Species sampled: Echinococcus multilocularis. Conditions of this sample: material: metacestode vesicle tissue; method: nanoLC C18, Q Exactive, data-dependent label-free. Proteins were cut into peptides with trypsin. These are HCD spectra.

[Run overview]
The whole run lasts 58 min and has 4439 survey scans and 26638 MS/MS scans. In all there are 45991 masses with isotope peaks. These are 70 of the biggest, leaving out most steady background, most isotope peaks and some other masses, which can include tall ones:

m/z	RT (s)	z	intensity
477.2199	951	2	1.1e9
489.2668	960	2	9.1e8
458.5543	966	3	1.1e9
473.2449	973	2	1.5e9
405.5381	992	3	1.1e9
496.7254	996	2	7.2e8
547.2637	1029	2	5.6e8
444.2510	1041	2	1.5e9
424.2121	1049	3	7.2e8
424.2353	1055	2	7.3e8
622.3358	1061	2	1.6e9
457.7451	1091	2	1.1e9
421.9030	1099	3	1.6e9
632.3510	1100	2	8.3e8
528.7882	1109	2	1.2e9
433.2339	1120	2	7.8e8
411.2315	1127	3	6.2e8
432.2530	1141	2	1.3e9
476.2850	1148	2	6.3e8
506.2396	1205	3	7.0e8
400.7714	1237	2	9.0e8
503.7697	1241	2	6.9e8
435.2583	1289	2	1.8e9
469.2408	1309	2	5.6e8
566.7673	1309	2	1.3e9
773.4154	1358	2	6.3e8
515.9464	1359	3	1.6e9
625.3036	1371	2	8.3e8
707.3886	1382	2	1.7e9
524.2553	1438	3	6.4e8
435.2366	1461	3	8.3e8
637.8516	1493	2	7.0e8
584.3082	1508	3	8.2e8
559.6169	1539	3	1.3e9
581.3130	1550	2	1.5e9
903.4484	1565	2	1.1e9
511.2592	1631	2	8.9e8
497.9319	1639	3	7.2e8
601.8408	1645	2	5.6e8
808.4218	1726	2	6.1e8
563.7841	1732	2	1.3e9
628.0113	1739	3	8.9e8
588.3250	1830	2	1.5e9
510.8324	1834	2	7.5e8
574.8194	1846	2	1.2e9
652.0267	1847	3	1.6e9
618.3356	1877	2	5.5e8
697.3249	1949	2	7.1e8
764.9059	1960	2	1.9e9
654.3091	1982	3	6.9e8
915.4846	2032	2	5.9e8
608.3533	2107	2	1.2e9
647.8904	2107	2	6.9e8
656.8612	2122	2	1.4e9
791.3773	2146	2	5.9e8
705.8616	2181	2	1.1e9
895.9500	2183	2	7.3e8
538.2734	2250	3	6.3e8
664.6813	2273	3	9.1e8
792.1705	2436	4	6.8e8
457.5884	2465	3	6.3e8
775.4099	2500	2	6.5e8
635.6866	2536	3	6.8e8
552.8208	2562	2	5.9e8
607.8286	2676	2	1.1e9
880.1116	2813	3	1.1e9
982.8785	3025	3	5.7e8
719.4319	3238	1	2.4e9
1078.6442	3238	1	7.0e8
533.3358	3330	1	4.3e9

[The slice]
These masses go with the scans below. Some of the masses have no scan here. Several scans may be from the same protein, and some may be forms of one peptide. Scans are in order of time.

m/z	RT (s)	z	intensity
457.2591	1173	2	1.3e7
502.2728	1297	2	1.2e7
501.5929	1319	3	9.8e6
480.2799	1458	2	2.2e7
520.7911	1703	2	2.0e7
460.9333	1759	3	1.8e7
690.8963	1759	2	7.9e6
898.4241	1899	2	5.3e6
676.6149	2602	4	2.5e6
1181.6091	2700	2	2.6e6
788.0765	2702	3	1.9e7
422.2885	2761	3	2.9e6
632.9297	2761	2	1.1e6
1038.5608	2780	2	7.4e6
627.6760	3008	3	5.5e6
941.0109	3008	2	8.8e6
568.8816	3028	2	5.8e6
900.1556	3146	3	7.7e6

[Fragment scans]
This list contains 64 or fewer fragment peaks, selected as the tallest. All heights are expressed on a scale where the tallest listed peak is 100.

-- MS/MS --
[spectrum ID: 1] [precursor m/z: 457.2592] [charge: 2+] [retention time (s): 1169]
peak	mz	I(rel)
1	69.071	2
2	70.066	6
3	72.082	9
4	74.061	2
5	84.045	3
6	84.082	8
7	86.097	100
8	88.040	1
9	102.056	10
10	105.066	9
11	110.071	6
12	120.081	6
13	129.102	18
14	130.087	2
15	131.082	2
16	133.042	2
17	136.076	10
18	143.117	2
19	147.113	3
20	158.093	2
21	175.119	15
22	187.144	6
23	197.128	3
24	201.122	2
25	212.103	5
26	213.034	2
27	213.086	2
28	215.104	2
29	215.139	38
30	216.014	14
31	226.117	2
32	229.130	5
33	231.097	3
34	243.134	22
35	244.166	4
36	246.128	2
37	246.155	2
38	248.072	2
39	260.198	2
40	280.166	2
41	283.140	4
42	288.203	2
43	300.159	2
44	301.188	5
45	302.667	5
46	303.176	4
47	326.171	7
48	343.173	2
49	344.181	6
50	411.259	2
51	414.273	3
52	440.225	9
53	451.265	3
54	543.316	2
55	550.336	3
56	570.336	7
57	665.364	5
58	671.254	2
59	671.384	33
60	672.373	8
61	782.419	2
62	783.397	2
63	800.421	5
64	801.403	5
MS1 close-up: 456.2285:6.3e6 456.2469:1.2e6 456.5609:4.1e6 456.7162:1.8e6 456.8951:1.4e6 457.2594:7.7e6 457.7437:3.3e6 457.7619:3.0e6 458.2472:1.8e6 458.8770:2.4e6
Annotated peaks:
70.066 → imm(P)
74.061 → imm(T)
84.045 → imm(E-H2O)
86.097 → imm(L/I)
102.056 → imm(E)
158.093 → y1-NH3
175.119 → y1
212.103 → int PN
213.086 → int ET-H2O
215.139 → a2
229.130 → y4++
231.097 → int ET
243.134 → b2
246.155 → y2
283.140 → int PNA
326.171 → b3-H2O
343.173 → y3-NH3
344.181 → b3
440.225 → y4-NH3
570.336 → y5
671.384 → y6
782.419 → y7-H2O
783.397 → y7-NH3
800.421 → y7
Top candidate: LETLPNAR
Confidence: 0.99
Likely co-fragmented peptide: IEEELGPK/2 at m/z 457.75, with y1 147.113, y2 244.166, y3 301.188, y4 414.273, y5 543.316, y7 801.403

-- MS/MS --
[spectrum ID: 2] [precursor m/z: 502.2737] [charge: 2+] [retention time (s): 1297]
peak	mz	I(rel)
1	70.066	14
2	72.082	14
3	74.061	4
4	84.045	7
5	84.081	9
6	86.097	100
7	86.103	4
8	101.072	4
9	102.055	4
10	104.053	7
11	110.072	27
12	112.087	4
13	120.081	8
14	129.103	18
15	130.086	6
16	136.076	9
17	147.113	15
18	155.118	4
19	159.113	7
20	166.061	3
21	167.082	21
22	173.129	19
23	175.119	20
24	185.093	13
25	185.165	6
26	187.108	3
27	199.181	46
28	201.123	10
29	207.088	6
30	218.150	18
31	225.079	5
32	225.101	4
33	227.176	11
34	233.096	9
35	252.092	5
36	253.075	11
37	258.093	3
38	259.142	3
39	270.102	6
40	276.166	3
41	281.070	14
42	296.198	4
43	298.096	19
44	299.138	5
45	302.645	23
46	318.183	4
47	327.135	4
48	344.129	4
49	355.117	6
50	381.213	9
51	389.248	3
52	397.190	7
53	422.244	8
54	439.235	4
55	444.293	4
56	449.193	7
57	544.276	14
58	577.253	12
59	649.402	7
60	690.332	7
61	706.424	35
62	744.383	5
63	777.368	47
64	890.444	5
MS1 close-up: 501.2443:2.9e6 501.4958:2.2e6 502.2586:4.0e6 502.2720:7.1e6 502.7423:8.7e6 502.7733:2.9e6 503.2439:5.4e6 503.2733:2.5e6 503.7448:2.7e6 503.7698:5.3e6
Annotated peaks:
84.045 → imm(Q-NH3)
86.097 → imm(L/I)
101.072 → imm(Q)
112.087 → imm(R-NH3)
175.119 → y1
199.181 → a2
227.176 → b2
296.198 → b3-H2O
449.193 → y3
577.253 → y4
690.332 → y5
777.368 → y6
890.444 → y7
Top candidate: ILSLQC[+57.0215]NR
Confidence: 0.99
Likely co-fragmented peptide: C[+57.0215]HGFLITR/2 at m/z 502.26, with y2 276.166, b2 298.096, b3 355.117, y3 389.248, y5 649.402, y6 706.424

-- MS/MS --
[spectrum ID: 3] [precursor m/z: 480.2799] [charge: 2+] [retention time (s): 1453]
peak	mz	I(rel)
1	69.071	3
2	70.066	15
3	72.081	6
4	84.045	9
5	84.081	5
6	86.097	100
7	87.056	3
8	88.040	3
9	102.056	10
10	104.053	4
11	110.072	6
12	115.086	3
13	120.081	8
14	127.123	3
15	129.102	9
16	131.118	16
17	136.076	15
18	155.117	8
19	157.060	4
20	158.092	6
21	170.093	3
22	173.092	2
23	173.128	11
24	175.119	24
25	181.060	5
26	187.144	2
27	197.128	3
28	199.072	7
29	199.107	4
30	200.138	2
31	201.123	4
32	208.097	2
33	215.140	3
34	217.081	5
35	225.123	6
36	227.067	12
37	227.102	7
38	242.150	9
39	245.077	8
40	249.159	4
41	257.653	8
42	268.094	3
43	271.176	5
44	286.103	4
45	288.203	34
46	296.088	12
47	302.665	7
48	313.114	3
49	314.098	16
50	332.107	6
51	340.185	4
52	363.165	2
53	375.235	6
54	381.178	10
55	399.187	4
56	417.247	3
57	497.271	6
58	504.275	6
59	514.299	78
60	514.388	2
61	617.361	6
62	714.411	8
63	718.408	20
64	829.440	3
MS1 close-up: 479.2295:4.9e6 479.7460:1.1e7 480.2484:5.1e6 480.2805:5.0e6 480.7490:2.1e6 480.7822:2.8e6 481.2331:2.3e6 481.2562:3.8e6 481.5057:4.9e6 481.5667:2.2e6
Annotated peaks:
84.045 → imm(E-H2O)
86.097 → imm(L/I)
102.056 → imm(E)
158.092 → y1-NH3
175.119 → y1
225.123 → b2-NH3
242.150 → b2
375.235 → y3
504.275 → y4
617.361 → y5
718.408 → y6
829.440 → y7-NH3
Top candidate: LQTLELSR
Confidence: 0.98
Likely co-fragmented peptide: EDSIPELR/2 at m/z 479.75, with b2 245.077, y2 288.203, b3 332.107, y3 417.247, y4 514.299, y6 714.411

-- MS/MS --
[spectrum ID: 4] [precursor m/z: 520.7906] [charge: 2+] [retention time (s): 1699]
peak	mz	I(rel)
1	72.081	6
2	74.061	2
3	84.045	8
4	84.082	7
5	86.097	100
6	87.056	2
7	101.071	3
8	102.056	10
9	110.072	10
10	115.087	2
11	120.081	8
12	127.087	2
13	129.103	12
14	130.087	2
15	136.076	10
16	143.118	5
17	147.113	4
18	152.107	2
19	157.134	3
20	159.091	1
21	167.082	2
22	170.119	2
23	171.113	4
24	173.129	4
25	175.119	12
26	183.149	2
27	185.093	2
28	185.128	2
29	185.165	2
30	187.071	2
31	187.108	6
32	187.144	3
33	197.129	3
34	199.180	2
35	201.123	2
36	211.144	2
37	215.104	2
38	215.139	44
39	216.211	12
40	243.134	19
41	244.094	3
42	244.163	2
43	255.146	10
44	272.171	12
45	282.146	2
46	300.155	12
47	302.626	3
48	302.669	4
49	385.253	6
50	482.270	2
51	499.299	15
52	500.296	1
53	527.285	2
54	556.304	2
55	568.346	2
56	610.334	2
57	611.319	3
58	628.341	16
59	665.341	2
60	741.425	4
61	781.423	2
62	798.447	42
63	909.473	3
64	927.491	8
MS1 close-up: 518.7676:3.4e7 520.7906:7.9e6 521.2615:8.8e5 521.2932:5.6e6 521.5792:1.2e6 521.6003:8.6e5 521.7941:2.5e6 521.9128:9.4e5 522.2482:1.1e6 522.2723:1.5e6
Annotated peaks:
84.045 → imm(E-H2O)
86.097 → imm(L/I)
87.056 → imm(N)
102.056 → imm(E)
143.118 → int GL-CO
171.113 → int GL
175.119 → y1
183.149 → int LP-CO
187.071 → int EG
211.144 → int LP
215.139 → a2
243.134 → b2
244.094 → int EN
255.146 → y2-NH3
272.171 → y2
282.146 → b3-H2O
300.155 → b3
385.253 → y3
482.270 → y4-NH3
499.299 → y4
610.334 → y5-H2O
611.319 → y5-NH3
628.341 → y5
741.425 → y6
781.423 → y7-NH3
798.447 → y7
909.473 → y8-H2O
927.491 → y8
Top candidate: LEGLENLPR
Confidence: 0.99

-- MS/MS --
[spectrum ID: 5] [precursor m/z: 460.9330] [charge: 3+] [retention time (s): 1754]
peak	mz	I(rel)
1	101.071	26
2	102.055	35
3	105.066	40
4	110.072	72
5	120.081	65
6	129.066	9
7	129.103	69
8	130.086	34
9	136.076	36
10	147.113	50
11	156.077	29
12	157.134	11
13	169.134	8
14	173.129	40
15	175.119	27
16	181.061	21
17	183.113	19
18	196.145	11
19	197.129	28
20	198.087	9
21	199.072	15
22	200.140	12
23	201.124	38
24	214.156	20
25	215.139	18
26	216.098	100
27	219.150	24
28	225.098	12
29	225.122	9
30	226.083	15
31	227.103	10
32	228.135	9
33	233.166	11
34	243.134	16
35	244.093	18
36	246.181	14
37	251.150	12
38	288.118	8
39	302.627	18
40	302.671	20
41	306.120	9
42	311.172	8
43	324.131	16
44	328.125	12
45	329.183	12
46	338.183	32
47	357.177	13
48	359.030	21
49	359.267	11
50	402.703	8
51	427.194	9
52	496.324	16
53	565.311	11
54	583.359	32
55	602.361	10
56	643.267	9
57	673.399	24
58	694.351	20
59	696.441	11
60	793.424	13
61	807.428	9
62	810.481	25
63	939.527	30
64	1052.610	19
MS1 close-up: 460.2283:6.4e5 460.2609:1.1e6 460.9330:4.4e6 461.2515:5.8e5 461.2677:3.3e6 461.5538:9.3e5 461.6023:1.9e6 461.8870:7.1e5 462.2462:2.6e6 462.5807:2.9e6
Annotated peaks:
101.071 → imm(Q)
102.055 → imm(E)
110.072 → imm(H)
129.103 → y1-H2O
130.086 → y1-NH3
147.113 → y1
173.129 → a2
183.113 → b2-H2O
201.124 → b2
246.181 → y2
311.172 → b3-H2O
329.183 → b3
338.183 → int ISH
357.177 → int IEN
359.267 → y3
496.324 → y4
583.359 → y5
696.441 → y6
810.481 → y7
939.527 → y8
1052.610 → y9
Top candidate: ISQIENISHLVK
Confidence: 0.99

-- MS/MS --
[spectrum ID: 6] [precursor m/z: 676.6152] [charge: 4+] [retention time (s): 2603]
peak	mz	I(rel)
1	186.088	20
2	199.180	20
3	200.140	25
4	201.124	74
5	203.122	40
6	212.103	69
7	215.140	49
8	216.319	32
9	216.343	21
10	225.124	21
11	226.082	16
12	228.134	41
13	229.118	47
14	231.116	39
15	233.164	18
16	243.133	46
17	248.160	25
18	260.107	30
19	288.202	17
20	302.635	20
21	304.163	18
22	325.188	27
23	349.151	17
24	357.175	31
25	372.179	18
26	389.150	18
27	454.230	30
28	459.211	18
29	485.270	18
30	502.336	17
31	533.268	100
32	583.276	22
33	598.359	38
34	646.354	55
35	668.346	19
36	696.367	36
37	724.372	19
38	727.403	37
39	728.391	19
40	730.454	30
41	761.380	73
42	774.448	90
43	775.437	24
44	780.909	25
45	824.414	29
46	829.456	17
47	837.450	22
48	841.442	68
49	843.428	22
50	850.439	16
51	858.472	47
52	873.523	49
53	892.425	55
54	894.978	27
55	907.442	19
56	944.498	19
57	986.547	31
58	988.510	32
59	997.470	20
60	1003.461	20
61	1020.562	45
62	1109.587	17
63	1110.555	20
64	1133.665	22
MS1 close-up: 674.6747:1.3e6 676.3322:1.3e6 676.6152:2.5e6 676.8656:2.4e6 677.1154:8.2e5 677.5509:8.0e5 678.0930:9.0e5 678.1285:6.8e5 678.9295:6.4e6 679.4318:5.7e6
Annotated peaks:
248.160 → y2
325.188 → int PNL
357.175 → int LEN
372.179 → int LEE
454.230 → int PNLE
485.270 → b4
583.276 → int PNLEE
598.359 → b5
696.367 → y12++
727.403 → b6
774.448 → y7
824.414 → b7-NH3
841.442 → b7
858.472 → y15++
873.523 → y8
907.442 → b15-NH3++
988.510 → b8
1133.665 → y10
Top candidate: KLENLENFPNLEELFVGNNKITK
Confidence: 0.90

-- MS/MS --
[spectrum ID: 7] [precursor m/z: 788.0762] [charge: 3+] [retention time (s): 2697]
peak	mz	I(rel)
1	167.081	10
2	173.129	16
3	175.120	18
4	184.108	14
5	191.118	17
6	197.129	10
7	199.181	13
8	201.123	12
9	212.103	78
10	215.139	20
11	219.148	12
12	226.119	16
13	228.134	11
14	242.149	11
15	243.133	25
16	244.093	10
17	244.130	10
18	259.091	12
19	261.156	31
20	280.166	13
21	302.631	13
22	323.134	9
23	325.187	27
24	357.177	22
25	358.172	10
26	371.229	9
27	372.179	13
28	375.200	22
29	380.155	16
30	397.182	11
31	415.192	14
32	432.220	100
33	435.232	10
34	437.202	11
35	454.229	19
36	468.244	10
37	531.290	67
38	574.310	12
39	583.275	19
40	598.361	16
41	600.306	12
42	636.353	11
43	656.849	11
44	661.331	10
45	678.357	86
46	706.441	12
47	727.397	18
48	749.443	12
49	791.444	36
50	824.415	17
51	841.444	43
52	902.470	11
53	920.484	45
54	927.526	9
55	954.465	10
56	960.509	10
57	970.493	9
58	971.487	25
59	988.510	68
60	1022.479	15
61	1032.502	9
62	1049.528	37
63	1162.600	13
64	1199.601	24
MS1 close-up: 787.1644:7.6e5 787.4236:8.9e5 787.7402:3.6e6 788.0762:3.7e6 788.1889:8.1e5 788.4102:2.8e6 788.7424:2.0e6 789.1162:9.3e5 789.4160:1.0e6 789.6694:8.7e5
Annotated peaks:
184.108 → int PN-CO
212.103 → int PN
215.139 → int LE-CO
228.134 → int NL
243.133 → int LE
244.093 → int EN
244.130 → y2-NH3
259.091 → int EE
261.156 → y2
325.187 → int PNL
357.177 → int LEN
358.172 → y3-NH3
371.229 → b3
372.179 → int LEE
375.200 → y3
415.192 → y4-NH3
432.220 → y4
454.229 → int PNLE
468.244 → b4-NH3
531.290 → y5
583.275 → int PNLEE
598.361 → b5
600.306 → b10++
656.849 → b11++
661.331 → y6-NH3
678.357 → y6
727.397 → b6
791.444 → y7
824.415 → b7-NH3
841.444 → b7
902.470 → y8-H2O
920.484 → y8
960.509 → a8
970.493 → b8-H2O
971.487 → b8-NH3
988.510 → b8
1032.502 → y9-NH3
1049.528 → y9
1162.600 → y10
1199.601 → b10
Top candidate: KLENLENFPNLEELFVGNNK isolated at M+1
Confidence: 0.99

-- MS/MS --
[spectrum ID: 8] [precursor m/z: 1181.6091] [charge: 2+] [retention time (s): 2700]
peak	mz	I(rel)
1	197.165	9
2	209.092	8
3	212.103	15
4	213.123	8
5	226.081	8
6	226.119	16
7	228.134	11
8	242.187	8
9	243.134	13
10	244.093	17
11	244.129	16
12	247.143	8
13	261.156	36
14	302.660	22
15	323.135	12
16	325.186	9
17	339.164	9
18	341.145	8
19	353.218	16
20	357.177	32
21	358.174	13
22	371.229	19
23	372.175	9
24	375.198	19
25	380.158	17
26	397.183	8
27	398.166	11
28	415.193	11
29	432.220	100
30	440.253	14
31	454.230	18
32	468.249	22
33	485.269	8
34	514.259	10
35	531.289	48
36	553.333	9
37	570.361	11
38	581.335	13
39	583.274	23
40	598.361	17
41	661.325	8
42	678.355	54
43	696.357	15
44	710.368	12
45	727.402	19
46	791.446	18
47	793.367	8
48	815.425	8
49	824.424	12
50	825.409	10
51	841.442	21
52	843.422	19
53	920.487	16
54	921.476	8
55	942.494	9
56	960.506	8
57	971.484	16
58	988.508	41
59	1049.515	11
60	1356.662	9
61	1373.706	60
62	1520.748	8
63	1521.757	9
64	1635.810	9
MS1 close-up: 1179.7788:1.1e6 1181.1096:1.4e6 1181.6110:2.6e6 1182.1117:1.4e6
Annotated peaks:
212.103 → int PN
226.081 → int EN-H2O
228.134 → int NL
242.187 → b2
243.134 → int LE
244.093 → int EN
244.129 → y2-NH3
247.143 → int FV
261.156 → y2
325.186 → int PNL
339.164 → int LEN-H2O
353.218 → b3-H2O
357.177 → int LEN
358.174 → y3-NH3
371.229 → b3
372.175 → int LEE
375.198 → y3
415.193 → y4-NH3
432.220 → y4
454.230 → int PNLE
468.249 → b4-NH3
485.269 → b4
514.259 → y5-NH3
531.289 → y5
570.361 → a5
581.335 → b5-NH3
583.274 → int PNLEE
598.361 → b5
661.325 → y6-NH3
678.355 → y6
696.357 → int PNLEEL
710.368 → b6-NH3
727.402 → b6
791.446 → y7
824.424 → b7-NH3
841.442 → b7
920.487 → y8
971.484 → b8-NH3
988.508 → b8
1049.515 → y9
1356.662 → y12-NH3
1373.706 → y12
Top candidate: KLENLENFPNLEELFVGNNK isolated at M+1
Confidence: 0.99

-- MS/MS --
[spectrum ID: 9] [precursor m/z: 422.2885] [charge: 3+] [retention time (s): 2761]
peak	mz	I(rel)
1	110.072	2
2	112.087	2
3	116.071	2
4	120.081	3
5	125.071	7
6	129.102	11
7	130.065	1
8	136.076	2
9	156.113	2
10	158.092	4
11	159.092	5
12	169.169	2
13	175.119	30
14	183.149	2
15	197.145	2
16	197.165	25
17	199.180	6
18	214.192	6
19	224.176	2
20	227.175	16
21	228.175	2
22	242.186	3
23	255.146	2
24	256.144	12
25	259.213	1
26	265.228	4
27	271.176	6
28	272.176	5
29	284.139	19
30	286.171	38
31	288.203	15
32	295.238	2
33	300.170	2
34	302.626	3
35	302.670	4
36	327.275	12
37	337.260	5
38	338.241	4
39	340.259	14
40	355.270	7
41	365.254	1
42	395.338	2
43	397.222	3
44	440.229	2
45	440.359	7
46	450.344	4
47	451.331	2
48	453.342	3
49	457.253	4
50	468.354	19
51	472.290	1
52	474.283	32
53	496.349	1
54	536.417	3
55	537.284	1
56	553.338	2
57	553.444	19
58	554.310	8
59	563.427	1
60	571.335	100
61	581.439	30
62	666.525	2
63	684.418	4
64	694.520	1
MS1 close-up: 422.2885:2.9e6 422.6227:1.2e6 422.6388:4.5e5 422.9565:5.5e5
Annotated peaks:
112.087 → imm(R-NH3)
158.092 → y1-NH3
159.092 → imm(W)
175.119 → y1
199.180 → int IL-CO
214.192 → a2
224.176 → b2-H2O
227.175 → int IL
242.186 → b2
256.144 → int PW-CO
271.176 → y2-NH3
272.176 → int WL-CO
284.139 → int PW
286.171 → y4++
288.203 → y2
300.170 → int WL
327.275 → a3
337.260 → b3-H2O
338.241 → b3-NH3
340.259 → int ILL
355.270 → b3
397.222 → int LPW
440.359 → a4
450.344 → b4-H2O
451.331 → b4-NH3
453.342 → int ILLL
457.253 → y3-NH3
468.354 → b4
474.283 → y3
553.444 → a5
554.310 → y4-NH3
563.427 → b5-H2O
571.335 → y4
581.439 → b5
666.525 → a6
684.418 → y5
694.520 → b6
Top candidate: KILLLLPWLR
Confidence: 0.99

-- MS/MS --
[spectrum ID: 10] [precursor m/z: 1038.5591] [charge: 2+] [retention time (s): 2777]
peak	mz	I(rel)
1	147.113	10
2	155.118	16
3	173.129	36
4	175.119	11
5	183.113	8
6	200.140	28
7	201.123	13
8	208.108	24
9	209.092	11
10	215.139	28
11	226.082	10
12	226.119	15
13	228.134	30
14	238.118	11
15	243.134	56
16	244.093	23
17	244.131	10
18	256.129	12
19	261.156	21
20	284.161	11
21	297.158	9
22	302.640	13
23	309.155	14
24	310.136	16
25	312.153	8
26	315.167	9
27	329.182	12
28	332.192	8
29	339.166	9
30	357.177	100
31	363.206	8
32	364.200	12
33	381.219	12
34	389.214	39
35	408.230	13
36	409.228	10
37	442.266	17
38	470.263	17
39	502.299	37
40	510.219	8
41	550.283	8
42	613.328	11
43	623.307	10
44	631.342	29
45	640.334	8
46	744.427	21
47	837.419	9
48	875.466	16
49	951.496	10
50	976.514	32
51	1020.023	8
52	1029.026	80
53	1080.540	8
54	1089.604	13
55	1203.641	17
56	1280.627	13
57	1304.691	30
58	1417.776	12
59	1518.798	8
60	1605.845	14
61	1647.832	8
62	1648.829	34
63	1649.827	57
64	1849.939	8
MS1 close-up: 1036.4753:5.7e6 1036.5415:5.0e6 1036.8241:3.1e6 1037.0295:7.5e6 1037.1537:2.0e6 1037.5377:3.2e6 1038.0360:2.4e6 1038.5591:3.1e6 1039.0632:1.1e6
Annotated peaks:
147.113 → y1
173.129 → int LS-CO
183.113 → int LS-H2O
200.140 → int NL-CO
201.123 → int LS
215.139 → a2
226.082 → int EN-H2O
228.134 → int NL
243.134 → b2
244.093 → int EN
244.131 → y2-NH3
261.156 → y2
315.167 → y3-NH3
329.182 → a3
332.192 → y3
339.166 → b3-H2O
357.177 → b3
389.214 → y4
442.266 → a4
470.263 → b4
502.299 → y5
613.328 → y6-H2O
631.342 → y6
640.334 → b6-H2O
744.427 → y7
875.466 → y8
976.514 → y9
1089.604 → y10
1203.641 → y11
1304.691 → y12
1417.776 → y13
1605.845 → y15
Top candidate: IENLSTLTNLTMLELGANK isolated at M+1
Confidence: 0.99

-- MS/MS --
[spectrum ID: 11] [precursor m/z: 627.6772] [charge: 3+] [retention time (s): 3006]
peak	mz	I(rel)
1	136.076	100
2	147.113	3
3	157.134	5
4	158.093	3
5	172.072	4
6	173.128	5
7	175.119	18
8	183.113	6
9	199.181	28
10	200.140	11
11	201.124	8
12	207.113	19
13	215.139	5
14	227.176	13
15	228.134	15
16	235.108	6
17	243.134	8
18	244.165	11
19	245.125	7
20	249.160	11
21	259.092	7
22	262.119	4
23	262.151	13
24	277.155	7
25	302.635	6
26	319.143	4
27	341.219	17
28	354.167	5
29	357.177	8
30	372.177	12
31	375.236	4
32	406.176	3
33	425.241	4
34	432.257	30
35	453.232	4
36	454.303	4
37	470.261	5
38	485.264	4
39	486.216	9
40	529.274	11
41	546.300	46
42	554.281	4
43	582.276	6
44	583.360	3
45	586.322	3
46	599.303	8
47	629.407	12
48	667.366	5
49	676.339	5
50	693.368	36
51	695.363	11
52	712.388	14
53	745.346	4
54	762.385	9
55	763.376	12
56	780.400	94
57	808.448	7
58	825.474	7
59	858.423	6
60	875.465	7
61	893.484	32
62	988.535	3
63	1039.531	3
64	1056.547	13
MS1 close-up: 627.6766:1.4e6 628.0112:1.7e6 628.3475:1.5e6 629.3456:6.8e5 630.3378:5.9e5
Annotated peaks:
136.076 → imm(Y)
158.093 → y1-NH3
172.072 → int NG
173.128 → int LS-CO
175.119 → y1
183.113 → int LS-H2O
199.181 → a2
200.140 → int LN-CO
201.124 → int LS
207.113 → int SF-CO
215.139 → int LE-CO
227.176 → b2
228.134 → int LN
235.108 → int SF
243.134 → int LE
245.125 → y2-NH3
249.160 → int LY-CO
259.092 → int EE
262.119 → int FN
262.151 → y2
277.155 → int LY
319.143 → int FNG
341.219 → b3
354.167 → int LEE-H2O
357.177 → int NLE
372.177 → int LEE
375.236 → y3
432.257 → y4
454.303 → b4
470.261 → int LNLE
485.264 → int LEEL
486.216 → int NLEE
529.274 → y5-NH3
546.300 → y5
676.339 → y6-NH3
693.368 → y6
695.363 → b6-NH3
712.388 → b6
762.385 → y7-H2O
763.376 → y7-NH3
780.400 → y7
808.448 → b7-NH3
825.474 → b7
893.484 → y8
988.535 → b8
1039.531 → y9-NH3
1056.547 → y9
Top candidate: LLNLEELYLSFNGISR
Confidence: 0.99

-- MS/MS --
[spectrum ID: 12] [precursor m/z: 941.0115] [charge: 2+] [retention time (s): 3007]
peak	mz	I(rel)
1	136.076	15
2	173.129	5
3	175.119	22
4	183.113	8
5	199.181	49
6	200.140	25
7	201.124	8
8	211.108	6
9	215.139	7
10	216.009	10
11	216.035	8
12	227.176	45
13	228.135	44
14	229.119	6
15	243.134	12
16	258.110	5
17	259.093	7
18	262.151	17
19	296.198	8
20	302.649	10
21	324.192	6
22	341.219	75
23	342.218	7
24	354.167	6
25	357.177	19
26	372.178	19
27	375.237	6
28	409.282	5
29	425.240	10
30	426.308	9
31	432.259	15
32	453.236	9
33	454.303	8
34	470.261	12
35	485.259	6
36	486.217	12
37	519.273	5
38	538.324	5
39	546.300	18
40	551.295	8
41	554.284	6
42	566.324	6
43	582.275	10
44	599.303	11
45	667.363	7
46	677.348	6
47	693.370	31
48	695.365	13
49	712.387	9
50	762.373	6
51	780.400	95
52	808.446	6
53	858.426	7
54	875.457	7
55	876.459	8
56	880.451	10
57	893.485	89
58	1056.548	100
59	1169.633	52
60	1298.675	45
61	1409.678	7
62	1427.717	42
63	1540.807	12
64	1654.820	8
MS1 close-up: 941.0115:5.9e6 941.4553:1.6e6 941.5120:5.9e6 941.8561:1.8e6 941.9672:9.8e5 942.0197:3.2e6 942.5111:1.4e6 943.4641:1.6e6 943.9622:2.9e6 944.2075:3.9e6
The same neutral mass as scan 11, at another charge and at about the same time. The peaks in common include scan 11's y2, y3, y4, y5, y6, y7, y8 and y9.
Annotated peaks:
136.076 → imm(Y)
173.129 → int LS-CO
175.119 → y1
183.113 → int LS-H2O
199.181 → a2
200.140 → int LN-CO
201.124 → int LS
215.139 → int LE-CO
227.176 → b2
228.135 → int LN
243.134 → int LE
259.093 → int EE
262.151 → y2
324.192 → b3-NH3
341.219 → b3
354.167 → int LEE-H2O
357.177 → int NLE
372.178 → int LEE
375.237 → y3
426.308 → a4
432.259 → y4
454.303 → b4
470.261 → int LNLE
485.259 → int LEEL
486.217 → int NLEE
546.300 → y5
566.324 → b5-NH3
693.370 → y6
695.365 → b6-NH3
712.387 → b6
780.400 → y7
808.446 → b7-NH3
876.459 → y8-NH3
893.485 → y8
1056.548 → y9
1169.633 → y10
1298.675 → y11
1427.717 → y12
1540.807 → y13
Top candidate: LLNLEELYLSFNGISR
Confidence: 0.99

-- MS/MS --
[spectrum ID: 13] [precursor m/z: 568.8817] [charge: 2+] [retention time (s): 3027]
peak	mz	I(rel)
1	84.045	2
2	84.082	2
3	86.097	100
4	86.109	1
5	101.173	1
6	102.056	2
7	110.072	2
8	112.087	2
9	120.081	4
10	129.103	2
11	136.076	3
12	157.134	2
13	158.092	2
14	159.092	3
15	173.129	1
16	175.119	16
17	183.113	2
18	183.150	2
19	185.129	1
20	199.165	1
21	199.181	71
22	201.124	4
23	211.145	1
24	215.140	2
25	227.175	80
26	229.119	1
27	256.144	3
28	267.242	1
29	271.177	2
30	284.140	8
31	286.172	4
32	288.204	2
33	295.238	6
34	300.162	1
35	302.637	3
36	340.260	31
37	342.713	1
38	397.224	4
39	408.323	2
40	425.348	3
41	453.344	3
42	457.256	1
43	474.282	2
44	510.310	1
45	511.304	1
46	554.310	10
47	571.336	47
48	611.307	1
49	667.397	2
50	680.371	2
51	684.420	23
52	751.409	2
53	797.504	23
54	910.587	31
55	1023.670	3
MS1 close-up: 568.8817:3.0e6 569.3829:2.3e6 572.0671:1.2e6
Relative to scan 9, this peptide measures about 128.09 Da lighter. Recurring here: scan 9's y1, y2, y3, y4, y4++ and y5. Moved by the same mass: that scan's b3 to 227.175 (b2 here), b4 to 340.260 (b3 here), b5 to 453.344 (b4 here).
Annotated peaks:
86.097 → imm(L/I)
112.087 → imm(R-NH3)
158.092 → y1-NH3
159.092 → imm(W)
175.119 → y1
183.150 → int LP-CO
199.181 → a2
211.145 → int LP
227.175 → b2
256.144 → int PW-CO
271.177 → y2-NH3
284.140 → int PW
286.172 → y4++
288.204 → y2
340.260 → b3
342.713 → y5++
397.224 → int LPW
425.348 → a4
453.344 → b4
457.256 → y3-NH3
474.282 → y3
510.310 → int LLPW
554.310 → y4-NH3
571.336 → y4
667.397 → y5-NH3
684.420 → y5
797.504 → y6
910.587 → y7
1023.670 → y8
Top candidate: ILLLLPWLR
Confidence: 0.99

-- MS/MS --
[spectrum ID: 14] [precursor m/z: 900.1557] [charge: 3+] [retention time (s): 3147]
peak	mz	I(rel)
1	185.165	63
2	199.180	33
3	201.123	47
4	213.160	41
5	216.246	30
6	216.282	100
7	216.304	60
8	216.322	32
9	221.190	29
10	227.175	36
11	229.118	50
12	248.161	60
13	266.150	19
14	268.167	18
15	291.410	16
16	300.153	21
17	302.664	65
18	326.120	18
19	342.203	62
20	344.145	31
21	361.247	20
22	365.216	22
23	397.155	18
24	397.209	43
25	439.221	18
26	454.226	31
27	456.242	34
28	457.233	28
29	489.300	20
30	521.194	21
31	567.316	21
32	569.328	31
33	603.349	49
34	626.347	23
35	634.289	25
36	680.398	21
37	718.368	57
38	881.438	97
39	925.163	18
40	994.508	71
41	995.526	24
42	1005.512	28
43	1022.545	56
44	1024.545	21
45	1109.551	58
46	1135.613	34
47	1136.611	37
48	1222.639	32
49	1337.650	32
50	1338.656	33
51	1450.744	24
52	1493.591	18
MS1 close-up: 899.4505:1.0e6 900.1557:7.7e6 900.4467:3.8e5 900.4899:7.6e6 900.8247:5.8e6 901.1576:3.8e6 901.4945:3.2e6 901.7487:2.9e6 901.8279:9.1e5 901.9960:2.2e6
Annotated peaks:
185.165 → a2
199.180 → int IL-CO
201.123 → int DI-CO
213.160 → b2
227.175 → int IL
229.118 → int DI
248.161 → y2
268.167 → int LGP
300.153 → int LAD
342.203 → b3
344.145 → int DLD
361.247 → y3
397.209 → int PLAD
439.221 → b4-NH3
456.242 → b4
489.300 → y4
569.328 → b5
603.349 → y5
626.347 → b6
718.368 → y6
881.438 → y7
994.508 → y8
1005.512 → b10-NH3
1022.545 → b10
1109.551 → y9
1222.639 → y10
1337.650 → y11
1338.656 → y11 M+1
1450.744 → y12
Top candidate: VIENLGPLADILIDLDLYDNQITK
Confidence: 0.99

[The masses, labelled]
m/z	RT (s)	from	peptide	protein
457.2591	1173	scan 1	LETLPNAR	Protein phosphatase 1 regulatory subunit 7 (A0A068Y4F4)
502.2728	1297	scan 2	ILSLQC[+57.0215]NR	Protein phosphatase 1 regulatory subunit 7 (A0A068Y4F4)
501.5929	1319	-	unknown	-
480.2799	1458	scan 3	LQTLELSR	Protein phosphatase 1 regulatory subunit 7 (A0A068Y4F4)
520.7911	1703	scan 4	LEGLENLPR	Protein phosphatase 1 regulatory subunit 7 (A0A068Y4F4)
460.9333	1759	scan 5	ISQIENISHLVK	Protein phosphatase 1 regulatory subunit 7 (A0A068Y4F4)
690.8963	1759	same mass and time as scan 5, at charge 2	ISQIENISHLVK	Protein phosphatase 1 regulatory subunit 7 (A0A068Y4F4)
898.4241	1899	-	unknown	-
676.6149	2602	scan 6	KLENLENFPNLEELFVGNNKITK	Protein phosphatase 1 regulatory subunit 7 (A0A068Y4F4)
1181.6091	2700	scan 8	KLENLENFPNLEELFVGNNK isolated at M+1	Protein phosphatase 1 regulatory subunit 7 (A0A068Y4F4)
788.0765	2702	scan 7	KLENLENFPNLEELFVGNNK isolated at M+1	Protein phosphatase 1 regulatory subunit 7 (A0A068Y4F4)
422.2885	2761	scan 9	KILLLLPWLR	Protein phosphatase 1 regulatory subunit 7 (A0A068Y4F4)
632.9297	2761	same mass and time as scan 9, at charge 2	KILLLLPWLR	Protein phosphatase 1 regulatory subunit 7 (A0A068Y4F4)
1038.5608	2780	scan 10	IENLSTLTNLTMLELGANK isolated at M+1	Protein phosphatase 1 regulatory subunit 7 (A0A068Y4F4)
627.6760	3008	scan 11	LLNLEELYLSFNGISR	Protein phosphatase 1 regulatory subunit 7 (A0A068Y4F4)
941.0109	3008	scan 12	LLNLEELYLSFNGISR	Protein phosphatase 1 regulatory subunit 7 (A0A068Y4F4)
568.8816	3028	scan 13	ILLLLPWLR	Protein phosphatase 1 regulatory subunit 7 (A0A068Y4F4)
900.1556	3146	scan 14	VIENLGPLADILIDLDLYDNQITK	Protein phosphatase 1 regulatory subunit 7 (A0A068Y4F4)

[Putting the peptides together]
- Scans 1, 2, 3, 4, 5, 6, 7, 8, 9, 10, 11, 12, 13 and 14: 12 peptides of Protein phosphatase 1 regulatory subunit 7 (EmuJ_000429200, A0A068Y4F4). These scans cover residues 82-89, 100-123, 168-186, 189-220, 223-230, 240-255, 265-272, 275-286 and 338-347 of its 360 residues.